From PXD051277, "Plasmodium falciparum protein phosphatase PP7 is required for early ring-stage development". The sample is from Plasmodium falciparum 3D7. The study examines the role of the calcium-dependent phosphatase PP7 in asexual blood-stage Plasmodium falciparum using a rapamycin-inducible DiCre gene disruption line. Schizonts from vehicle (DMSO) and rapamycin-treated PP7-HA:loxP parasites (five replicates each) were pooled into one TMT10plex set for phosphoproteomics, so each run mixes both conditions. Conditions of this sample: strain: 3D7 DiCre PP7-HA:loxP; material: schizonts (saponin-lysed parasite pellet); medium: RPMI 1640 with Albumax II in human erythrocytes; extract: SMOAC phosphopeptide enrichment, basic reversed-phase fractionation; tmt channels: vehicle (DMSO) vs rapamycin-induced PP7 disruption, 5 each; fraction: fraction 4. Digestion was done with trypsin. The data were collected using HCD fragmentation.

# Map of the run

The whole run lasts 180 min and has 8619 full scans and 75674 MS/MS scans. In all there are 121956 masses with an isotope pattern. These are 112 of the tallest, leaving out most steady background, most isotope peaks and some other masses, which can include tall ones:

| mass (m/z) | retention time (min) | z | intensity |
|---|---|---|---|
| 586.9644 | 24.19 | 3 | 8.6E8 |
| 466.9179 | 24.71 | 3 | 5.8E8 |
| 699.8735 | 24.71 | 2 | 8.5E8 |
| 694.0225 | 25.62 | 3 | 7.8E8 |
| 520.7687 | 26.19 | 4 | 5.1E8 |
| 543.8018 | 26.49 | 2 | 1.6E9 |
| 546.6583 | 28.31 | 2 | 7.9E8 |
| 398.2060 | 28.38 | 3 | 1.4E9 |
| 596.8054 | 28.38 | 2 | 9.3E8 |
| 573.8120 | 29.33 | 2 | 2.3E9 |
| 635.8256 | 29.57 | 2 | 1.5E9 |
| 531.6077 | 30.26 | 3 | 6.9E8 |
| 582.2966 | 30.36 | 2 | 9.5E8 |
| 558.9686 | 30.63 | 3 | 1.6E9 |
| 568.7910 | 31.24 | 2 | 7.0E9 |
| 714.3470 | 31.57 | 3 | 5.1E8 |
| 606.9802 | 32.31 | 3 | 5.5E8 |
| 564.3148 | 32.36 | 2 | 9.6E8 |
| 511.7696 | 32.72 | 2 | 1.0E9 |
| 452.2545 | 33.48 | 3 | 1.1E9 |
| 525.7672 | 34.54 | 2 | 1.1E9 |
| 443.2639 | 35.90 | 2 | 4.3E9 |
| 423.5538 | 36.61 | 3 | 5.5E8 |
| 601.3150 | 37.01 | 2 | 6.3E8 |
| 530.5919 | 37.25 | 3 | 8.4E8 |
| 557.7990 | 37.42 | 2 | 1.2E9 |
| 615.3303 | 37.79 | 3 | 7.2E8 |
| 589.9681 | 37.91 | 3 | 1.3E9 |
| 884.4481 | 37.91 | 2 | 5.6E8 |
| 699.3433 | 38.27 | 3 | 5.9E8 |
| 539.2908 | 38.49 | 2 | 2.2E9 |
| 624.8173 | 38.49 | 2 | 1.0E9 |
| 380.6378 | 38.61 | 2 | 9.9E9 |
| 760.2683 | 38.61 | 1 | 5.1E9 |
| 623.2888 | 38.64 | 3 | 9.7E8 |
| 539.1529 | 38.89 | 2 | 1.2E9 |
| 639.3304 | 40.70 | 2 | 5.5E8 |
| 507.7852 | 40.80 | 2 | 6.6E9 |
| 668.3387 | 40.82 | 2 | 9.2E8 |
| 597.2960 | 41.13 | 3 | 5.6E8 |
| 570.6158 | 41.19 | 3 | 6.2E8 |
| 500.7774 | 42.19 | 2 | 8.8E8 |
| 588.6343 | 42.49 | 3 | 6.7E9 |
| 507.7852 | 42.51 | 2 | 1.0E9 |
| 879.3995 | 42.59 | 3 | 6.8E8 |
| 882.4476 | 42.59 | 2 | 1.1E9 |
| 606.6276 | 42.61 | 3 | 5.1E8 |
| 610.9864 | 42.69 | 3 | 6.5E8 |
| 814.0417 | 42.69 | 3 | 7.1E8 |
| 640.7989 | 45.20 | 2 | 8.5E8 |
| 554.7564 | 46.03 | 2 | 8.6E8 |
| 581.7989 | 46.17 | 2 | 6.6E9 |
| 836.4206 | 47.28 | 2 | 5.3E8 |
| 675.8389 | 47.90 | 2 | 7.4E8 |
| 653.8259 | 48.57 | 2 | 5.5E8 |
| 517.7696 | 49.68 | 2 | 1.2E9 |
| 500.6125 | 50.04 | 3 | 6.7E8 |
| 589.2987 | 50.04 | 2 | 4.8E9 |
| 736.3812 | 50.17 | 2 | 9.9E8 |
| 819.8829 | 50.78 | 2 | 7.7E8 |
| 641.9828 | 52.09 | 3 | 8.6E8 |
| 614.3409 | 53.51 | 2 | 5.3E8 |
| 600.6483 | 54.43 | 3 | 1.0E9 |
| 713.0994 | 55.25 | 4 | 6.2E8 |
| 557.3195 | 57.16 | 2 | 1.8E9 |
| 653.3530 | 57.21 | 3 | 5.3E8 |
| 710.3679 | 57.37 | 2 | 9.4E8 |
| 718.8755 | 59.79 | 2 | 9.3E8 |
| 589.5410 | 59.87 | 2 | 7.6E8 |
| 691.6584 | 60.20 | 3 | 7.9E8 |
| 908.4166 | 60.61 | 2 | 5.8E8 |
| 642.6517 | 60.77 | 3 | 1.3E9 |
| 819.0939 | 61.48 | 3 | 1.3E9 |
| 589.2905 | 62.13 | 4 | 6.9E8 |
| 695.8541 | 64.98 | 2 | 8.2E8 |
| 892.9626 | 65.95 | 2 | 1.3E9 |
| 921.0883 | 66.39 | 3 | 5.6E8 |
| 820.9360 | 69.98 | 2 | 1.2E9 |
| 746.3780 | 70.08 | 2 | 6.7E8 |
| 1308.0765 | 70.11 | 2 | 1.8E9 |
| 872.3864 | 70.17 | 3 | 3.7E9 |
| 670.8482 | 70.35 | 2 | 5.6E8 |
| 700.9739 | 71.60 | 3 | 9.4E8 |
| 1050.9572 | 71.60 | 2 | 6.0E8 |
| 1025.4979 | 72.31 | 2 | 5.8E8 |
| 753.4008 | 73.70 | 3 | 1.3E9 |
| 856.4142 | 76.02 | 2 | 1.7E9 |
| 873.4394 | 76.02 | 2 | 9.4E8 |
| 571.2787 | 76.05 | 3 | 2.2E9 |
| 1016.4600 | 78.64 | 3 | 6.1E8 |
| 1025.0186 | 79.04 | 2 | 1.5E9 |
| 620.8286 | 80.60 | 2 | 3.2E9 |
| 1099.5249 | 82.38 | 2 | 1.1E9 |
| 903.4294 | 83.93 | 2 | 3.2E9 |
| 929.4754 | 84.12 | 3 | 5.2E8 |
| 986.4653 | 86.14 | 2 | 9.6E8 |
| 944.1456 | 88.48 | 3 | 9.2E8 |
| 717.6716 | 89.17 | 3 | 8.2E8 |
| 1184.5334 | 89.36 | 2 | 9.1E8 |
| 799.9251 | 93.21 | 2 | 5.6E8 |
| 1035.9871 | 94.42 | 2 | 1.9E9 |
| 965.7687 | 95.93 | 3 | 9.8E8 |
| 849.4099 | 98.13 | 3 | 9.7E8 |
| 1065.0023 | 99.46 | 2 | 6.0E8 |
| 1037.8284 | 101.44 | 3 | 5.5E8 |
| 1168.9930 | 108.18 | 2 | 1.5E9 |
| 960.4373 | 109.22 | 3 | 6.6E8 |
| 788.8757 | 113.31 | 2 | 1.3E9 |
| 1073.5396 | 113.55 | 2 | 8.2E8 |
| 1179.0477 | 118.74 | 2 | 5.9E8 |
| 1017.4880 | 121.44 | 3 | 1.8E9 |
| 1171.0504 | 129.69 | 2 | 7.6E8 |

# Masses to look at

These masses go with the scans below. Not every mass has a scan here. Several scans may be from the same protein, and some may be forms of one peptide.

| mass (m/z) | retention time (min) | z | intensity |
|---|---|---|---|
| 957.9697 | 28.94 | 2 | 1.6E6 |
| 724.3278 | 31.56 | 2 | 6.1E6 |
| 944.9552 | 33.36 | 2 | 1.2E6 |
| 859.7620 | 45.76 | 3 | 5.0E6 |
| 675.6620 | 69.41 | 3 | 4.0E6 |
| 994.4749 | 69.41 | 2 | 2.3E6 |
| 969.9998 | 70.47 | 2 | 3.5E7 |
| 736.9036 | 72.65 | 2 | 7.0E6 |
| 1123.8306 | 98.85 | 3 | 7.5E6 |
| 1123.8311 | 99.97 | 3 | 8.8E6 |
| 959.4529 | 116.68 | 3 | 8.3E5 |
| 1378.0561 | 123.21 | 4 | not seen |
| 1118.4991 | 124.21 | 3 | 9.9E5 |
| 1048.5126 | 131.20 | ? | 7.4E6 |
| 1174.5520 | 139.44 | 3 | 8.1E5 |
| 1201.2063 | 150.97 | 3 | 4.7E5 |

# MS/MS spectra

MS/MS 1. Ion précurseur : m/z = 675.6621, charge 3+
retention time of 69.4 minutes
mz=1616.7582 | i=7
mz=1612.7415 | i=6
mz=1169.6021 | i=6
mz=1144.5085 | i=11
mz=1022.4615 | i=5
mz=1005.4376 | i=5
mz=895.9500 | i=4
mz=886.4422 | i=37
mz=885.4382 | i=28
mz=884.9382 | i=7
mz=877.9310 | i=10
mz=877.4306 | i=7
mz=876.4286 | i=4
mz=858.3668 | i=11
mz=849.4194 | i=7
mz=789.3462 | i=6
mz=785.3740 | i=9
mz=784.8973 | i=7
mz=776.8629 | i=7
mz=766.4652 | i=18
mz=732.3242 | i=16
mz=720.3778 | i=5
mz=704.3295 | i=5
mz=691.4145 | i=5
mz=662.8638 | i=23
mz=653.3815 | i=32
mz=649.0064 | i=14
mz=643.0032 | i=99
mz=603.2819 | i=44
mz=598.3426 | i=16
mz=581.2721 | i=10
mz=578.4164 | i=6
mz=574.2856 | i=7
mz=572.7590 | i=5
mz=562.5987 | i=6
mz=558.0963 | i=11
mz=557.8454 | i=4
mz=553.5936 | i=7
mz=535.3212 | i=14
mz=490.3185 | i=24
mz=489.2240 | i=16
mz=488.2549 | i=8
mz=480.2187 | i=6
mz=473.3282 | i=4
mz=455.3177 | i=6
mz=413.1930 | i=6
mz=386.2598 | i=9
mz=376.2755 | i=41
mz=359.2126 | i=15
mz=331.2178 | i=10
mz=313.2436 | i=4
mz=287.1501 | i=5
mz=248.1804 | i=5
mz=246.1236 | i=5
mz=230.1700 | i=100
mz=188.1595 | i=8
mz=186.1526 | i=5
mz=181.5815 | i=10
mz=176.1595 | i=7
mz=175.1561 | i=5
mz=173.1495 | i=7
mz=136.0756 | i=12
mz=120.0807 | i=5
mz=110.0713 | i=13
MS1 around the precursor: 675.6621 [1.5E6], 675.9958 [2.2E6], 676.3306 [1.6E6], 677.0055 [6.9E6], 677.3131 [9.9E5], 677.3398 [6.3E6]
Assignments:
120.0807	imm F
136.0756	imm Y
230.1700	tag ion
331.2178	a1
359.2126	b1
376.2755	y1
488.2549	b2
490.3185	y2
535.3212	y6(2+)
581.2721	b8-H3PO4(2+)
598.3426	y8-H3PO4(2+)
603.2819	b3
643.0032	precursor-H3PO4(3+)
653.3815	y3
662.8638	y9-H3PO4(2+)
704.3295	a4
720.3778	y10-H3PO4(2+)
732.3242	b4
766.4652	y4
784.8973	y11-H3PO4(2+)
789.3462	b5
858.3668	b6-H3PO4
1005.4376	b7-H3PO4
Suggested sequence: (+229.16)-EEDEGS(+79.97)FRIYNK(+229.16)
Reliability: very strong

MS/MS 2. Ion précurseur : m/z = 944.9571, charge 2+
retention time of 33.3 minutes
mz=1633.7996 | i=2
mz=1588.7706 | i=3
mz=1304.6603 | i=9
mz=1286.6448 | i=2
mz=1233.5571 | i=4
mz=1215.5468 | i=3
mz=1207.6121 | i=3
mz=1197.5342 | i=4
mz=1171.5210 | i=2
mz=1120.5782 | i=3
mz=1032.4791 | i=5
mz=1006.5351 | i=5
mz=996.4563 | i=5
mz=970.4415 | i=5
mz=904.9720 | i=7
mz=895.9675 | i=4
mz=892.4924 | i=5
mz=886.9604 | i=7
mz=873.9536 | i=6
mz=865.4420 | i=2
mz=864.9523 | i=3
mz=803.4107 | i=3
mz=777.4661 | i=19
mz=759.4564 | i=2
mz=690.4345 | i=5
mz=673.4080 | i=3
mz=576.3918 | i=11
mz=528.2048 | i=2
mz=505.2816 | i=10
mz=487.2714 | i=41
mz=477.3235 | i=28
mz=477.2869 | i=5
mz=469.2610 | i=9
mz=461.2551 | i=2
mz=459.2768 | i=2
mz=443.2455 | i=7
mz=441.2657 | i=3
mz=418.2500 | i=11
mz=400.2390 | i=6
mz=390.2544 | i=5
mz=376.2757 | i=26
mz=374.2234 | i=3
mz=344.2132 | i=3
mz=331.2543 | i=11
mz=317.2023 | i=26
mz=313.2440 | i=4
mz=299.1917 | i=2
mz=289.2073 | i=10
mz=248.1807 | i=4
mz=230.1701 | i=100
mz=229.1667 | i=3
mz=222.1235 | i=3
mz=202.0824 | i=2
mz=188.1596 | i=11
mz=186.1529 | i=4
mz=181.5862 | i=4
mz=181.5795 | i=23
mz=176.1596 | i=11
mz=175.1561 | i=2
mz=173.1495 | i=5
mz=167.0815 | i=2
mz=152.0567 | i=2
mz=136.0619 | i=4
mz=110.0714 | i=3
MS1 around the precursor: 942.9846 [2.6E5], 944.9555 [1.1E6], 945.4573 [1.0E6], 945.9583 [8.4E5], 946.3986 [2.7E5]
Assignments:
202.0824	int SN
230.1701	tag ion
289.2073	a1
317.2023	b1
376.2757	y1
390.2544	a2
400.2390	b2-H2O
418.2500	b2
477.3235	y2
487.2714	b3-H3PO4
528.2048	int PSNND
576.3918	y3
673.4080	y4-NH3
690.4345	y4
759.4564	y5-H2O
777.4661	y5
892.4924	y6
895.9675	precursor-H3PO4(2+)
1006.5351	y7
1120.5782	y8
1207.6121	y9
1215.5468	b10-H3PO4
1286.6448	y10-H2O
1304.6603	y10
Suggested sequence: (+229.16)-STS(+79.97)PSNNDSNVTK(+229.16)
Reliability: strong

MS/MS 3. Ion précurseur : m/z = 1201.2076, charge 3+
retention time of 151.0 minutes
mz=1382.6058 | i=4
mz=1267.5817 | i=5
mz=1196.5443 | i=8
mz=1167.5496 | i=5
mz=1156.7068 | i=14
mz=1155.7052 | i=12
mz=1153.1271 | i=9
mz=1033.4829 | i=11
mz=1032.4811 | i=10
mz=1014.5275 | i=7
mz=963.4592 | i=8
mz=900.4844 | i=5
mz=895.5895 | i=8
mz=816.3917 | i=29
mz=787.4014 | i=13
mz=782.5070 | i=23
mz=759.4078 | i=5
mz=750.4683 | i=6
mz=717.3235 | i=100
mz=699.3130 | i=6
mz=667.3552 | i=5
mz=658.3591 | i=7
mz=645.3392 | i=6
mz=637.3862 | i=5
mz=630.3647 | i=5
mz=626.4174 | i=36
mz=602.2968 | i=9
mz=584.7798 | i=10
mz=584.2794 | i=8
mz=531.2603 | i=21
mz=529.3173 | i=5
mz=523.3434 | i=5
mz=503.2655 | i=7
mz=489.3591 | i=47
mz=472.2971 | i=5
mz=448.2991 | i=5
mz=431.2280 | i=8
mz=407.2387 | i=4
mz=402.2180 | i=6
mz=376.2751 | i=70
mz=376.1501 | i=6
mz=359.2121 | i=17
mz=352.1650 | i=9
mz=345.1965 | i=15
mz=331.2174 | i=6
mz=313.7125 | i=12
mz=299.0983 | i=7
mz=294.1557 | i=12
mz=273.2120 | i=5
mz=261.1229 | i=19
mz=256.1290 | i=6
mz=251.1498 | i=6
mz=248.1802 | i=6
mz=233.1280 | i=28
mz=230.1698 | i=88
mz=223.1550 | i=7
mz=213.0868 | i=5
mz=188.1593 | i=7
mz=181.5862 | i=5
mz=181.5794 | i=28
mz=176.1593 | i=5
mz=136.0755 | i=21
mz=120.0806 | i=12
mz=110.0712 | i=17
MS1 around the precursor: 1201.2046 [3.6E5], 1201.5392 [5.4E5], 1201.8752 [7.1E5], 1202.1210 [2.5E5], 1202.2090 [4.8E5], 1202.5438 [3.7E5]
Assignments:
110.0712	imm H
120.0806	imm F
136.0755	imm Y
213.0868	int DP
223.1550	int HL-CO
230.1698	tag ion
233.1280	int PY-CO
251.1498	int HL
261.1229	int PY
294.1557	int GVH
313.7125	y3(2+)
345.1965	b1
376.1501	int DPY
376.2751	y1
402.2180	b2
407.2387	int IGVH
431.2280	int PYIG
448.2991	y6(2+)
489.3591	y2
503.2655	a3
531.2603	b3
602.2968	b4
626.4174	y3
667.3552	int PYIGVH
699.3130	b5-H2O
717.3235	b5
782.5070	y5
816.3917	b6
895.5895	y6
963.4592	b7
1032.4811	b8-H3PO4
1033.4829	b8-H3PO4+i
1155.7052	y8
1156.7068	y8+i
Suggested sequence: (+229.16)-DGEADVFS(+79.97)YADDENDS(+79.97)VIDPYIGVHLK(+229.16)
Reliability: weak
Close rivals: (+229.16)-DGEADVFS(+79.97)Y(+79.97)ADDENDSVIDPYIGVHLK(+229.16), very weak; (+229.16)-DGEADVFSY(+79.97)ADDENDS(+79.97)VIDPYIGVHLK(+229.16), very weak
Positional isomers that this scan does not fully resolve.

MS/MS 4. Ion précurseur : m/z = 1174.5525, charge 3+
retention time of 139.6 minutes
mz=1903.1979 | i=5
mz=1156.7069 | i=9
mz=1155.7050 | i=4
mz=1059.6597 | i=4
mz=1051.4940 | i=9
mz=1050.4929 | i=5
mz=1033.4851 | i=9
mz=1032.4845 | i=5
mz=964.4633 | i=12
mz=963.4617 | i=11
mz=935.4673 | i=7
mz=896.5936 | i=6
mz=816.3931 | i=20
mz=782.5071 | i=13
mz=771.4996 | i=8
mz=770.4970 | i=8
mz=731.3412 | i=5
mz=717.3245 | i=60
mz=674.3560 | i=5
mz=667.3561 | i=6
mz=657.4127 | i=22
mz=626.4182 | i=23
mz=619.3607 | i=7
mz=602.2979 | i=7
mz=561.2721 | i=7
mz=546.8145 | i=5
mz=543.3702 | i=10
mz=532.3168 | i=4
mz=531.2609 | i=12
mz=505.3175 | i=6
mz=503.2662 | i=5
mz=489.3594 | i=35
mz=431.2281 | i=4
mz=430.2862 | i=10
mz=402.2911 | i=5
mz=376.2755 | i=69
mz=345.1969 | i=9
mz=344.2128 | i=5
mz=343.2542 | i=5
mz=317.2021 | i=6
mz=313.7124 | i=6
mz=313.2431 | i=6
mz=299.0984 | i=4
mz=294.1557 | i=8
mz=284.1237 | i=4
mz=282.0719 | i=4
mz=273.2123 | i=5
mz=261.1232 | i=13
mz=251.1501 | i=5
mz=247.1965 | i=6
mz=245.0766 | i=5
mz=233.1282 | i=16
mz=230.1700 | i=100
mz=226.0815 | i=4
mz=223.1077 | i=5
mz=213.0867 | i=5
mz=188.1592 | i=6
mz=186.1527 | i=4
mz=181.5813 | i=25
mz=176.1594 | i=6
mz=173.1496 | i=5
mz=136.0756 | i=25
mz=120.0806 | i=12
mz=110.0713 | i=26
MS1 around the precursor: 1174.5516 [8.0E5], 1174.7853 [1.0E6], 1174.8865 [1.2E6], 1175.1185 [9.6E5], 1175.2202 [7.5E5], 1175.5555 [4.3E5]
Assignments:
110.0713	imm H
120.0806	imm F
136.0756	imm Y
213.0867	int DP
230.1700	tag ion
233.1282	int PY-CO
245.0766	int DE
251.1501	int HL
261.1232	int PY
294.1557	int GVH
313.7124	y3(2+)
317.2021	a1
345.1969	b1
376.2755	y1
431.2281	int PYIG
489.3594	y2
503.2662	a3
531.2609	b3
602.2979	b4
626.4182	y3
667.3561	int PYIGVH
717.3245	b5
782.5071	y5
816.3931	b6
935.4673	a7
963.4617	b7
964.4633	b7+i
1032.4845	b8-H2O
1050.4929	b8
1155.7050	y8
Suggested sequence: (+229.16)-DGEADVFSYADDENDS(+79.97)VIDPYIGVHLK(+229.16)
Reliability: weak
Close rivals: (+229.16)-DGEADVFSY(+79.97)ADDENDSVIDPYIGVHLK(+229.16), very weak
Positional isomers that this scan does not fully resolve.

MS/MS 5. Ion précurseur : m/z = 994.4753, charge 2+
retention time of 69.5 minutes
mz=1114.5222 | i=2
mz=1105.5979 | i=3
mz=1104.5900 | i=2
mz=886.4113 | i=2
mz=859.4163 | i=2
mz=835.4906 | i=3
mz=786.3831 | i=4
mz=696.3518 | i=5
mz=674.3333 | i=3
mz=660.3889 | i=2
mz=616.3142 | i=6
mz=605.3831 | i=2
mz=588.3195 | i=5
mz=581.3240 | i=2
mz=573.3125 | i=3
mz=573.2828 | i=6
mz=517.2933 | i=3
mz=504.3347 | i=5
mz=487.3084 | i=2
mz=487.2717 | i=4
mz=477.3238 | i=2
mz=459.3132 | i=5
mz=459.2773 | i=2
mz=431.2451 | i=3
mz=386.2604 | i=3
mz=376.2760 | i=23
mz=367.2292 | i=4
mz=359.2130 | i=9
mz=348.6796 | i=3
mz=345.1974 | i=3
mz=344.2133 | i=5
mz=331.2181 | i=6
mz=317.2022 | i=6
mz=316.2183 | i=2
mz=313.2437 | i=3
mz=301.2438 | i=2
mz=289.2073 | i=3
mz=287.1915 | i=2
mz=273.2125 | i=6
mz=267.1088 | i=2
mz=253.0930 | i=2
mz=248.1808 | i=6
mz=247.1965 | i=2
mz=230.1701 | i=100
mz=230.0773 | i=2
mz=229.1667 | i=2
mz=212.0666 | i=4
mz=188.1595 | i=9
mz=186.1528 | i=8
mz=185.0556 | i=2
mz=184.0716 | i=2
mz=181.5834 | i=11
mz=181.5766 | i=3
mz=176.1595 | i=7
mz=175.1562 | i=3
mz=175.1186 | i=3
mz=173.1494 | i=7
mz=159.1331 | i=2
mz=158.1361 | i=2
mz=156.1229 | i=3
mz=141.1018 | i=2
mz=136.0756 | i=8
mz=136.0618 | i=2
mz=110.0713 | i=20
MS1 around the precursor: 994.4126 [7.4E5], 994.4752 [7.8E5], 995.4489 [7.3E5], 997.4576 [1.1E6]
Assignments:
230.1701	tag ion
331.2181	a1
359.2130	b1
376.2760	y1
459.2773	a2
487.2717	b2
487.3084	y2-NH3
504.3347	y2
588.3195	a3
616.3142	b3
786.3831	b5-H3PO4
835.4906	y5
1104.5900	y8
1105.5979	y8+i
Suggested sequence: (+229.16)-EQETS(+79.97)PGDSMLQK(+229.16)
Reliability: moderate
Close rivals: (+229.16)-EQET(+79.97)SPGDSMLQK(+229.16), very weak
Positional isomers that this scan does not fully resolve.

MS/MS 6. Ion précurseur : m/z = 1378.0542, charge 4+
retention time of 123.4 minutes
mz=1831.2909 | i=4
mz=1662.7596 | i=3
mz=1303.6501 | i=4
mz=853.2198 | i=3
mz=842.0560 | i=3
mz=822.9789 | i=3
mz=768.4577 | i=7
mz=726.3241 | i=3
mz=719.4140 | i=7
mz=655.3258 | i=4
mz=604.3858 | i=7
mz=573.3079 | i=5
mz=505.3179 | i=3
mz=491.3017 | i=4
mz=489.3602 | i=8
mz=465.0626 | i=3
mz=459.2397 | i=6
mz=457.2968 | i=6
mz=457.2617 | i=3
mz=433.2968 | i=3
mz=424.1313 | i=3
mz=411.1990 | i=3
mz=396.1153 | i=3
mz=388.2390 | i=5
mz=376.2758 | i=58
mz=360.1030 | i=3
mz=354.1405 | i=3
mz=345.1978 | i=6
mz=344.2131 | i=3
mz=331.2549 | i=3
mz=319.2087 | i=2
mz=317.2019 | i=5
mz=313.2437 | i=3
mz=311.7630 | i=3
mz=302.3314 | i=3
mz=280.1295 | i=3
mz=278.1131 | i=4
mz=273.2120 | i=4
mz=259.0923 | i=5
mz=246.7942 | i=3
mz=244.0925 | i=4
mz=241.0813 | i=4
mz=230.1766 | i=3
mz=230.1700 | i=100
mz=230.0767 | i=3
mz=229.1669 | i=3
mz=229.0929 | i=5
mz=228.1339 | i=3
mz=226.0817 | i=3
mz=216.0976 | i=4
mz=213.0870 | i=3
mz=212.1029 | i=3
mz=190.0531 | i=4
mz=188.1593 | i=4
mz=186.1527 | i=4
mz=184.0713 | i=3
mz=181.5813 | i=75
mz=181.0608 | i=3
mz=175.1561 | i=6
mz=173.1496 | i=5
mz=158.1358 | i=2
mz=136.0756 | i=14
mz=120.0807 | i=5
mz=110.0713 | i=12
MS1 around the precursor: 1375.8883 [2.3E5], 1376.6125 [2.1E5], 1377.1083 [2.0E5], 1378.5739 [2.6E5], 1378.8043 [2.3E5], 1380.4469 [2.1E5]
Assignments: none made
Suggested sequence: no peptide assigned

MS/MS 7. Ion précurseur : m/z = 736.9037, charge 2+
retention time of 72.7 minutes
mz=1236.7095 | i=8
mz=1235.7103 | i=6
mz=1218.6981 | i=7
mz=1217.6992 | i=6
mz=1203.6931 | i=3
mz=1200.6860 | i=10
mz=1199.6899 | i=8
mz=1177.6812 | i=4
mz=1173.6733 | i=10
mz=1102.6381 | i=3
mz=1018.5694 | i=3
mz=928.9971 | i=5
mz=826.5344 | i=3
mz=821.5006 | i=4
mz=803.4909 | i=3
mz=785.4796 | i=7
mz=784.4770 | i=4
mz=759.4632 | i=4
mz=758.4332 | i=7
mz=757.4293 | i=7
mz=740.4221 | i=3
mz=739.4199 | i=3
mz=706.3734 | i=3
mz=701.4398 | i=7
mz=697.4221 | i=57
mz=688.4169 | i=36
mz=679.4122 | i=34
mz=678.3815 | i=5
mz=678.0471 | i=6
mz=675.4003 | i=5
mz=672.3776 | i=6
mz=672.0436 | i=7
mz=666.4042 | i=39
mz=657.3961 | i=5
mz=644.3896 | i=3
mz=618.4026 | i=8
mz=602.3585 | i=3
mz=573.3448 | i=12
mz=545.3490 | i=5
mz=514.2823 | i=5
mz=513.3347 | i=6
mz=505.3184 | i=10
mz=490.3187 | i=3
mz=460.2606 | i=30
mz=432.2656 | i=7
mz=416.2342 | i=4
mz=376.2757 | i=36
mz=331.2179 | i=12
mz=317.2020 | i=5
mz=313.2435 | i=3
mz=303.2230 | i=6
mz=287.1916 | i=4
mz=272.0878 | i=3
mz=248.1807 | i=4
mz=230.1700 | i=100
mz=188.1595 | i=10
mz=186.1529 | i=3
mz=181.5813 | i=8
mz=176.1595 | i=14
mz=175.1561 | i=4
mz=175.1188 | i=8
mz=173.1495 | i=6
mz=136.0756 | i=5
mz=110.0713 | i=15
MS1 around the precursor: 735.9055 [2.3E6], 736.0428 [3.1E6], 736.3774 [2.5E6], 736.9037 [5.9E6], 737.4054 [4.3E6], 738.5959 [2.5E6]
Assignments:
230.1700	tag ion
303.2230	a1
331.2179	b1
376.2757	y1
432.2656	a2
460.2606	b2
505.3184	y2
545.3490	a3
573.3448	b3
618.4026	y3
701.4398	y4-H3PO4
757.4293	b5-H3PO4
Suggested sequence: (+229.16)-TEITT(+79.97)LEK(+229.16)
Reliability: strong
Close rivals: (+229.16)-TEIT(+79.97)TLEK(+229.16), very weak
Positional isomers that this scan does not fully resolve.

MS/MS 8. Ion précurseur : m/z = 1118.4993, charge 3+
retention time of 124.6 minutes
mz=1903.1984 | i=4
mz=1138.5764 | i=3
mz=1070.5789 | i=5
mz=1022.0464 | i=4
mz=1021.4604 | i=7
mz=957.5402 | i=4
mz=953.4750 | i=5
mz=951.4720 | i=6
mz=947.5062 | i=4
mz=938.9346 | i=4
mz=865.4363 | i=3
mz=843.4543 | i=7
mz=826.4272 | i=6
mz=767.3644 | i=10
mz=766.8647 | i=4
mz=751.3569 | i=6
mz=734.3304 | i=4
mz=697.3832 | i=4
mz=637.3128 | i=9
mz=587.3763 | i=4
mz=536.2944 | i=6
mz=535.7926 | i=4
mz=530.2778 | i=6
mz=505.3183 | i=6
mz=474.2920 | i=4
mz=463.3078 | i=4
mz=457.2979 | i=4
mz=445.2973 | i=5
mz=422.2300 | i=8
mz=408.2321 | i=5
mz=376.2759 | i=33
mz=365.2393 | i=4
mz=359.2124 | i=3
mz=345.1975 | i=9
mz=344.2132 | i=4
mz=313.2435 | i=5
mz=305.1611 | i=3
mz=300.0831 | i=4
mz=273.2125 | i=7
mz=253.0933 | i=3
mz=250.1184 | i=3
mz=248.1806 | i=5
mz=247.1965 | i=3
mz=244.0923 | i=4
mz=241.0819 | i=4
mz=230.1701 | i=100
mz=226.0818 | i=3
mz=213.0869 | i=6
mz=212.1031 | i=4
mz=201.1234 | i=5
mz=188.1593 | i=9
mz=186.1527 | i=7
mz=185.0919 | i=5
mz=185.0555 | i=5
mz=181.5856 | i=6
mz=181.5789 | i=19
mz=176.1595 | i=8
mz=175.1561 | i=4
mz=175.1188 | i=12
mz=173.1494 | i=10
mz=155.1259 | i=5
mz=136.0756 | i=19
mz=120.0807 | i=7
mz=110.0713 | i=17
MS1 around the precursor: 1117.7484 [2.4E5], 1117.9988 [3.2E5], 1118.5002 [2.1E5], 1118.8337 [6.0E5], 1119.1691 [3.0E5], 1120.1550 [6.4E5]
Assignments:
120.0807	imm F
136.0756	imm Y
175.1188	y1
230.1701	tag ion
305.1611	y2-NH3
345.1975	b1
422.2300	b5(2+)
535.7926	b7(2+)
536.2944	b7(2+)+i
637.3128	y5
697.3832	b4-NH3
734.3304	y6-NH3
751.3569	y6
766.8647	b11-H3PO4(2+)
826.4272	b5-NH3
843.4543	b5
951.4720	y8
1070.5789	b7
Suggested sequence: (+229.16)-DRNVEINYDS(+79.97)DIDDENSVSINPSMFR
Reliability: moderate
Close rivals: (+229.16)-DRNVEINY(+79.97)DSDIDDENSVSINPSMFR, very weak; (+229.16)-DRNVEINYDSDIDDENS(+79.97)VSINPSMFR, very weak
Positional isomers that this scan does not fully resolve.

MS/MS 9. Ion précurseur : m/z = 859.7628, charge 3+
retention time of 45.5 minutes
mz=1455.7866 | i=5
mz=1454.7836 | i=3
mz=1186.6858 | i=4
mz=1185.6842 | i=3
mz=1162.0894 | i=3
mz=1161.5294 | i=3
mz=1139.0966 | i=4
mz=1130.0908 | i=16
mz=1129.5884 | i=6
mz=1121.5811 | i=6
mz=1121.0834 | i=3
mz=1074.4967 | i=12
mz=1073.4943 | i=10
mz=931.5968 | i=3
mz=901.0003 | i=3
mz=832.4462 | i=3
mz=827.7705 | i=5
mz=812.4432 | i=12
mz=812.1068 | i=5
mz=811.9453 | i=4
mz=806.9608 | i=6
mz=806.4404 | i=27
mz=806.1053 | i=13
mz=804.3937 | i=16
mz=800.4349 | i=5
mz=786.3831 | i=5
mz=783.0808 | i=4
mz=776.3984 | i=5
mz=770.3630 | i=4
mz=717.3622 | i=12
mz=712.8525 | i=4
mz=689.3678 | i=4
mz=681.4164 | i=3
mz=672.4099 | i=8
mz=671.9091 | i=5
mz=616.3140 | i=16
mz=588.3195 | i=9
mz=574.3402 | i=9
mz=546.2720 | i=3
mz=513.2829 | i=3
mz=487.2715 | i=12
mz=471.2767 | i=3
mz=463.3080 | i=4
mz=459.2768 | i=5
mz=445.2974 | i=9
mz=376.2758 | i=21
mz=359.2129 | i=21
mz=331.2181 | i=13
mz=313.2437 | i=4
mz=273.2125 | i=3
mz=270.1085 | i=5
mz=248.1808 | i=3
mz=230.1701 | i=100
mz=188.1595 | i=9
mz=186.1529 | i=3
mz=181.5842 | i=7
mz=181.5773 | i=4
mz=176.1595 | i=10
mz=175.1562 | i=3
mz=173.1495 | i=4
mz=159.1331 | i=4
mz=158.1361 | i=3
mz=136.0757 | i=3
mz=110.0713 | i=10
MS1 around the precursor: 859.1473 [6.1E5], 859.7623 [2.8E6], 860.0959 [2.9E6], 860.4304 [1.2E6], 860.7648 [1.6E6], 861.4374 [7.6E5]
Assignments:
230.1701	tag ion
270.1085	int PGD
331.2181	a1
359.2129	b1
376.2758	y1
445.2974	y2-H3PO4
459.2768	a2
487.2715	b2
574.3402	y3-H3PO4
588.3195	a3
616.3140	b3
689.3678	a4
717.3622	b4
776.3984	a5
786.3831	b5-H2O
804.3937	b5
931.5968	y4-H3PO4
1073.4943	b8
1074.4967	b8+i
Suggested sequence: (+229.16)-EQETSPGDSM(+15.99)LQK(+229.16)ES(+79.97)K(+229.16)
Reliability: strong
Close rivals: (+229.16)-EQETSPGDS(+79.97)M(+15.99)LQK(+229.16)ESK(+229.16), very weak
Positional isomers that this scan does not fully resolve.

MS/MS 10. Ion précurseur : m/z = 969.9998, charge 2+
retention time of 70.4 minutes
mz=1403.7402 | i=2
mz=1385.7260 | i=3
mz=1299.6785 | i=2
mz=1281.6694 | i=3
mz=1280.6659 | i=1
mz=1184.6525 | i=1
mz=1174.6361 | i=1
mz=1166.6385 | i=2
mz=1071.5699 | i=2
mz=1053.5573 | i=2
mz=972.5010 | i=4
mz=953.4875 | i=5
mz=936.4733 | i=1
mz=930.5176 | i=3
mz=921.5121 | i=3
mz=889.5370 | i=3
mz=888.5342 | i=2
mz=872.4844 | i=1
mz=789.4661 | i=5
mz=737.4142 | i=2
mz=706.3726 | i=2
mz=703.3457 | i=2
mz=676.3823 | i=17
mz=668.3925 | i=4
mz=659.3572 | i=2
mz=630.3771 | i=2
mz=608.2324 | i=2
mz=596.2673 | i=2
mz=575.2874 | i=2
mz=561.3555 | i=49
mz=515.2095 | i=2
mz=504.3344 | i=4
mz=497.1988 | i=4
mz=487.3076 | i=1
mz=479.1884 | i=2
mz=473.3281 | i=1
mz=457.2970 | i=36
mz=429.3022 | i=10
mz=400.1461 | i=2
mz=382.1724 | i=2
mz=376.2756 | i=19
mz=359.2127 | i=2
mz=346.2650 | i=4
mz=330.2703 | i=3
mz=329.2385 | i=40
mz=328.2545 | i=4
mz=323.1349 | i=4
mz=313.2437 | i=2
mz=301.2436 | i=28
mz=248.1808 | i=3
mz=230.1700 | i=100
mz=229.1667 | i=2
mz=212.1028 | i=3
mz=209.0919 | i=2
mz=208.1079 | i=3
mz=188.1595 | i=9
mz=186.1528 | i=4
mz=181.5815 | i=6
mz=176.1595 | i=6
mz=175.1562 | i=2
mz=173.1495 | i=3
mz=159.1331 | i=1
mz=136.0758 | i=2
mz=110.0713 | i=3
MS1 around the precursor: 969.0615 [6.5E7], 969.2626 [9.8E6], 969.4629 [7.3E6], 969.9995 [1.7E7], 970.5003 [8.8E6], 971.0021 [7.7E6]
Assignments:
212.1028	int PN
230.1700	tag ion
301.2436	a1
329.2385	b1
376.2756	y1
429.3022	a2
457.2970	b2
487.3076	y2-NH3
504.3344	y2
561.3555	y3
659.3572	y4-NH3
668.3925	b4
676.3823	y4
737.4142	b5-H2O
789.4661	y5
888.5342	y6
953.4875	b7-H3PO4
1280.6659	b10-H3PO4
Suggested sequence: (+229.16)-VQPNST(+79.97)DVLN(+0.98)GQK(+229.16)
Reliability: weak

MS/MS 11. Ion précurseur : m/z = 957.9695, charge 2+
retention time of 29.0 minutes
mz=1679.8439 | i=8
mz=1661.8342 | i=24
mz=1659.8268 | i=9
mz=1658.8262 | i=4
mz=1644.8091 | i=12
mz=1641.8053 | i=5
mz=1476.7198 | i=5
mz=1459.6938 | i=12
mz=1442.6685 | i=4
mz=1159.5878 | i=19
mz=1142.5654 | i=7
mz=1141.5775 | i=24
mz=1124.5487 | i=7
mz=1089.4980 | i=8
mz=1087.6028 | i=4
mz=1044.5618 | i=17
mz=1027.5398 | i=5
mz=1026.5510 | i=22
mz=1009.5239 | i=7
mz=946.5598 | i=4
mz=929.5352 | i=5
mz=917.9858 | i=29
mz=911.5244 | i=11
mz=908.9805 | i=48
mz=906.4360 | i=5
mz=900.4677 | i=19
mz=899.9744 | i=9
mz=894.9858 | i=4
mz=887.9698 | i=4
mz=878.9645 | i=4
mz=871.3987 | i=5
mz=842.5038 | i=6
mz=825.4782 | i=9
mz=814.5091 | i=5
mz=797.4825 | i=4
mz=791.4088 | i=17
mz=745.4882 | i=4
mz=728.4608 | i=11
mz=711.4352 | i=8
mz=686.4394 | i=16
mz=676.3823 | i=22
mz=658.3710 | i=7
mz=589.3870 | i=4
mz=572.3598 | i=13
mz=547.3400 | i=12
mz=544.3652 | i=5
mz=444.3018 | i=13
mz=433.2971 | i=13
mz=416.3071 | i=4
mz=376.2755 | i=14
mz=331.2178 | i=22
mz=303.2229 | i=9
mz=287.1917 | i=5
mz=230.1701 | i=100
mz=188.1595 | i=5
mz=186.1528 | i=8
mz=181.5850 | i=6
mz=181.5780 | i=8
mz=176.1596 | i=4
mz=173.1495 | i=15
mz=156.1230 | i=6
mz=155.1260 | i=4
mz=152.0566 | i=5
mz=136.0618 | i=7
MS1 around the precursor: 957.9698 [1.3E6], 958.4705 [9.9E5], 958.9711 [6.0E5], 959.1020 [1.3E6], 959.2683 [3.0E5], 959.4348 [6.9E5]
Assignments: none made
Suggested sequence: no confident match

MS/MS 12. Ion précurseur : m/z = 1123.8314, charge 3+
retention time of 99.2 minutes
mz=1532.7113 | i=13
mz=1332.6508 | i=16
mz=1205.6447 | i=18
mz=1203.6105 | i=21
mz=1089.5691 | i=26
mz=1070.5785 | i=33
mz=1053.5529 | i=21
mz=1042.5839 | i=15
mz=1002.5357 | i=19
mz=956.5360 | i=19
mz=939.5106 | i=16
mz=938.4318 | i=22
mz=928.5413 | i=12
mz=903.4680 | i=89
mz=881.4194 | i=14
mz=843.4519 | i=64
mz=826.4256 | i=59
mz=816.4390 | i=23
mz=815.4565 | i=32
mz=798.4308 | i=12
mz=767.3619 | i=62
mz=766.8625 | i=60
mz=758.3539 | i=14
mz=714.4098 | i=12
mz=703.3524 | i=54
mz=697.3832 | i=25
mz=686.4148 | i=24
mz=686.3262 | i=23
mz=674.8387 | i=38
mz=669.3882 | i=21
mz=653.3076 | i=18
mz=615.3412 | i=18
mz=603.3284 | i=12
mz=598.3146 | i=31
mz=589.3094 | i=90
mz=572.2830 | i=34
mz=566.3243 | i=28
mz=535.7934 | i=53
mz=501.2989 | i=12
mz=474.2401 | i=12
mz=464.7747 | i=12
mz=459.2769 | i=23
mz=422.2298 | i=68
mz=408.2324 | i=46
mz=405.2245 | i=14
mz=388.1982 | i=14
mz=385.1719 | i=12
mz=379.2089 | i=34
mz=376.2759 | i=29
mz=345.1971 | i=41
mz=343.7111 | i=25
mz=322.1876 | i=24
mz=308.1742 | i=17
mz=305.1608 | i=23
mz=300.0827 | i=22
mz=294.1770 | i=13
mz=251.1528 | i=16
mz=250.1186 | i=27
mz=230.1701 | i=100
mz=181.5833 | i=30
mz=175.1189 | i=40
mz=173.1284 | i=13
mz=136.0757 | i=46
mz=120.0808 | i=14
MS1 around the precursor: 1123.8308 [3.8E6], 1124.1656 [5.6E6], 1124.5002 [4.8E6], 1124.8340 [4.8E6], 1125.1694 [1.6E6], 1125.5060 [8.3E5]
Assignments:
120.0808	imm F
136.0757	imm Y
175.1189	y1
230.1701	tag ion
251.1528	b2(2+)
305.1608	y2-NH3
308.1742	b3(2+)
322.1876	y2
345.1971	b1
405.2245	y3-CH4SO
422.2298	b5(2+)
501.2989	b2
535.7934	b7(2+)
589.3094	y5-CH4SO
598.3146	b3-NH3
615.3412	b3
653.3076	y5
674.8387	b9(2+)
686.4148	a4
697.3832	b4-NH3
703.3524	y6-CH4SO
714.4098	b4
766.8625	b11-H3PO4(2+)
767.3619	b11-H3PO4(2+)+i
815.4565	a5
816.4390	y7-CH4SO
826.4256	b5-NH3
843.4519	b5
903.4680	y8-CH4SO
928.5413	a6
938.4318	b14-H3PO4(2+)
939.5106	b6-NH3
956.5360	b6
1002.5357	y9-CH4SO
1042.5839	a7
1053.5529	b7-NH3
1070.5785	b7
1089.5691	y10-CH4SO
1203.6105	y11-CH4SO
1332.6508	y12-CH4SO
1532.7113	b11-H3PO4
Suggested sequence: (+229.16)-DRNVEINYDS(+79.97)DIDDENSVSINPSM(+15.99)FR
Reliability: very strong

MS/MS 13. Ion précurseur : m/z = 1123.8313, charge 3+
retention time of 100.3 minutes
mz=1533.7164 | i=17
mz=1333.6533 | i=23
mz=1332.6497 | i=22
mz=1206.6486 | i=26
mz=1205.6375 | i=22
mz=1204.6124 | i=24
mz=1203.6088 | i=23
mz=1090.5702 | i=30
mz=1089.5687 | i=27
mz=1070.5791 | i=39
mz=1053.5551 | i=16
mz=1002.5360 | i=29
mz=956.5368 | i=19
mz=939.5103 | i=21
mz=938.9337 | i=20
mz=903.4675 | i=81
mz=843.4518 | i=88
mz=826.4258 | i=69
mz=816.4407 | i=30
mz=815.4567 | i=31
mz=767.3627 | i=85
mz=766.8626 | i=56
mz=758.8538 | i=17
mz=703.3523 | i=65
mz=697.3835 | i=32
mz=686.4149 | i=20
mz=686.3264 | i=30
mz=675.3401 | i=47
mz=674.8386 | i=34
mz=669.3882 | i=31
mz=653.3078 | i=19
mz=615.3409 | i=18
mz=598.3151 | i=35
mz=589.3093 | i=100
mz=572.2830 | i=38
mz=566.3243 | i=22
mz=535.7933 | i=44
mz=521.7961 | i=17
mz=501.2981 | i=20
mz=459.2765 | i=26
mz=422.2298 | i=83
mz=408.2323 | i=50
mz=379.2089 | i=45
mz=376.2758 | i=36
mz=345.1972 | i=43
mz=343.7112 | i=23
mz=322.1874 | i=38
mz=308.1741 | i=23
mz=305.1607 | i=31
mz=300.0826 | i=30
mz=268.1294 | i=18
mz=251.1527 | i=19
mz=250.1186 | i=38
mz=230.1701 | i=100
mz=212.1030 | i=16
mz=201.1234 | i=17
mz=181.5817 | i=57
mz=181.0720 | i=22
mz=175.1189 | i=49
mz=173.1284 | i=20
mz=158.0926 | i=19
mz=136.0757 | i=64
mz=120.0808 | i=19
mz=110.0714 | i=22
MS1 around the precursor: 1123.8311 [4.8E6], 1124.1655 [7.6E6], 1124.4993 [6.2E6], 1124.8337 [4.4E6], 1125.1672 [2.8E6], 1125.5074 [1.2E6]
Same precursor as scan 12. Shared peaks include that scan's b5(2+), b6, b7, b7(2+), b9(2+), y1, y2 and y5.
Assignments:
120.0808	imm F
136.0757	imm Y
158.0926	y1-NH3
173.1284	int SI-CO
175.1189	y1
201.1234	int SI
212.1030	int NP
230.1701	tag ion
251.1527	b2(2+)
305.1607	y2-NH3
308.1741	b3(2+)
322.1874	y2
345.1972	b1
422.2298	b5(2+)
501.2981	b2
535.7933	b7(2+)
589.3093	y5-CH4SO
598.3151	b3-NH3
615.3409	b3
653.3078	y5
674.8386	b9(2+)
675.3401	b9(2+)+i
697.3835	b4-NH3
703.3523	y6-CH4SO
766.8626	b11-H3PO4(2+)
767.3627	b11-H3PO4(2+)+i
815.4567	a5
816.4407	y7-CH4SO
826.4258	b5-NH3
843.4518	b5
903.4675	y8-CH4SO
939.5103	b6-NH3
956.5368	b6
1002.5360	y9-CH4SO
1053.5551	b7-NH3
1070.5791	b7
1089.5687	y10-CH4SO
1090.5702	y10-CH4SO+i
1203.6088	y11-CH4SO
1204.6124	y11-CH4SO+i
1332.6497	y12-CH4SO
1333.6533	y12-CH4SO+i
Suggested sequence: (+229.16)-DRNVEINYDS(+79.97)DIDDENSVSINPSM(+15.99)FR
Reliability: moderate
Close rivals: (+229.16)-DRNVEINYDSDIDDENSVS(+79.97)INPSM(+15.99)FR, very weak; (+229.16)-DRNVEINYDSDIDDENS(+79.97)VSINPSM(+15.99)FR, very weak
Positional isomers that this scan does not fully resolve.

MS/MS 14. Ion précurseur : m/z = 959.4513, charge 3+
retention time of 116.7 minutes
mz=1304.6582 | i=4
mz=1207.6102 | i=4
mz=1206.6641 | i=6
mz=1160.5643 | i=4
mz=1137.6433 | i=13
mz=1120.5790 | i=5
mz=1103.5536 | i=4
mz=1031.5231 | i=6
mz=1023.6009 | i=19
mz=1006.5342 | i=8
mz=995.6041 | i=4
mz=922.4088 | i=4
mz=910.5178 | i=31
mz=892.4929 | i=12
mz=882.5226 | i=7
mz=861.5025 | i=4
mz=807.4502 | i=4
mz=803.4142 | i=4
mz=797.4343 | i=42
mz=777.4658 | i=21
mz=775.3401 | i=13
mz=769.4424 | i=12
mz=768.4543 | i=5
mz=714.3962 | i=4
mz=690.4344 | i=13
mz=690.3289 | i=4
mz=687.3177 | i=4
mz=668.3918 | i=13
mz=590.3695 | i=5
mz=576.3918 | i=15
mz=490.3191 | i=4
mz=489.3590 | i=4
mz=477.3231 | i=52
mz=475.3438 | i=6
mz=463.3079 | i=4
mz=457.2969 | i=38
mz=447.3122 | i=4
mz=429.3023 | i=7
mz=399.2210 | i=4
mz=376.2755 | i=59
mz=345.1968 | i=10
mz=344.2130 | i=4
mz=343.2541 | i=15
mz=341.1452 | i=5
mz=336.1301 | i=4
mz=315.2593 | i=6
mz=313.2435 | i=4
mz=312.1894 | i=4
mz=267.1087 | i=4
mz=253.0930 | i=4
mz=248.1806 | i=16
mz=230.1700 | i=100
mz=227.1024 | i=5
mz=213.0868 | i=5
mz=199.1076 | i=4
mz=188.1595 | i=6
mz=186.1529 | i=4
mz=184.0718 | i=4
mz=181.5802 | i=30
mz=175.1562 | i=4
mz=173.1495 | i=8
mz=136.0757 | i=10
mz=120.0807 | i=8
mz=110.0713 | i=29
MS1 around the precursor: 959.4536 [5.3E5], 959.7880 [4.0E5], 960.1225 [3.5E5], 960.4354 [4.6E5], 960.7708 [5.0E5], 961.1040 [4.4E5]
Compared with scan 2, the neutral mass is about 987.43 Da heavier. The peaks in common include that scan's y2, y3, y4, y5, y6, y7, y8 and y9.
Assignments:
230.1700	tag ion
315.2593	a1
341.1452	int PNE
343.2541	b1
376.2755	y1
429.3023	a2
457.2969	b2
477.3231	y2
576.3918	y3
668.3918	b4
690.4344	y4
769.4424	a5
777.4658	y5
797.4343	b5
882.5226	a6
892.4929	y6
910.5178	b6
995.6041	a7
1006.5342	y7
1023.6009	b7
1103.5536	y8-NH3
1120.5790	y8
1137.6433	b8
1206.6641	b9-H3PO4
1207.6102	y9
Suggested sequence: (+229.16)-LNPNELLNS(+79.97)TS(+79.97)PSNNDSNVTK(+229.16)
Reliability: moderate
Close rivals: (+229.16)-LNPNELLNST(+79.97)S(+79.97)PSNNDSNVTK(+229.16), very weak; (+229.16)-LNPNELLNS(+79.97)T(+79.97)SPSNNDSNVTK(+229.16), very weak
Positional isomers that this scan does not fully resolve.

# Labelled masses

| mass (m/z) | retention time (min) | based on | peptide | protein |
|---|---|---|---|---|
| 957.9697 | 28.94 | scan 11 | unknown | - |
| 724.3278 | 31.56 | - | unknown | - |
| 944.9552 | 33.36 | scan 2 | (+229.16)-STS(+79.97)PSNNDSNVTK(+229.16) | Ubiquitin carboxyl-terminal hydrolase (Q8I1U8) |
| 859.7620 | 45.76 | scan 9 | (+229.16)-EQETSPGDSM(+15.99)LQK(+229.16)ES(+79.97)K(+229.16) (site uncertain) | Ubiquitin carboxyl-terminal hydrolase (Q8I1U8) |
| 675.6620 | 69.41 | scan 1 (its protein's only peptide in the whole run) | (+229.16)-EEDEGS(+79.97)FRIYNK(+229.16) | Uncharacterized protein (Q8IBZ1) (rests on one peptide) |
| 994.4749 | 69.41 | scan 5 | (+229.16)-EQETS(+79.97)PGDSMLQK(+229.16) (site uncertain) | Ubiquitin carboxyl-terminal hydrolase (Q8I1U8) |
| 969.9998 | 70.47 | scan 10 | (+229.16)-VQPNST(+79.97)DVLN(+0.98)GQK(+229.16) (uncertain) | Ubiquitin carboxyl-terminal hydrolase (Q8I1U8), if the peptide is right |
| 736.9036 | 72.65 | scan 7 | (+229.16)-TEITT(+79.97)LEK(+229.16) (site uncertain) | Ubiquitin carboxyl-terminal hydrolase (Q8I1U8) |
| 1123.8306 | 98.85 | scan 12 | (+229.16)-DRNVEINYDS(+79.97)DIDDENSVSINPSM(+15.99)FR | Ubiquitin carboxyl-terminal hydrolase (Q8I1U8) |
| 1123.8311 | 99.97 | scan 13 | (+229.16)-DRNVEINYDS(+79.97)DIDDENSVSINPSM(+15.99)FR (site uncertain) | Ubiquitin carboxyl-terminal hydrolase (Q8I1U8) |
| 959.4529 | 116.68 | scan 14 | (+229.16)-LNPNELLNS(+79.97)TS(+79.97)PSNNDSNVTK(+229.16) (site uncertain) | Ubiquitin carboxyl-terminal hydrolase (Q8I1U8) |
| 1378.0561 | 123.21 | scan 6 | unknown | - |
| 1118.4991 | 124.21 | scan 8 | (+229.16)-DRNVEINYDS(+79.97)DIDDENSVSINPSMFR (site uncertain) | Ubiquitin carboxyl-terminal hydrolase (Q8I1U8) |
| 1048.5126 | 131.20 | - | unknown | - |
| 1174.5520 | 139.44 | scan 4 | (+229.16)-DGEADVFSYADDENDS(+79.97)VIDPYIGVHLK(+229.16) (site uncertain) | Ubiquitin carboxyl-terminal hydrolase (Q8I1U8) |
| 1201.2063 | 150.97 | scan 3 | (+229.16)-DGEADVFS(+79.97)YADDENDS(+79.97)VIDPYIGVHLK(+229.16) (site uncertain) | Ubiquitin carboxyl-terminal hydrolase (Q8I1U8) |

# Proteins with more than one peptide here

- Scans 2, 3, 4, 5, 7, 8, 9, 12, 13 and 14: 7 peptides of Ubiquitin carboxyl-terminal hydrolase (PF3D7_0413900, Q8I1U8). These scans cover residues 251-277, 289-296, 405-430, 491-511 and 657-672 of its 853 residues. Scan 10 may belong here too.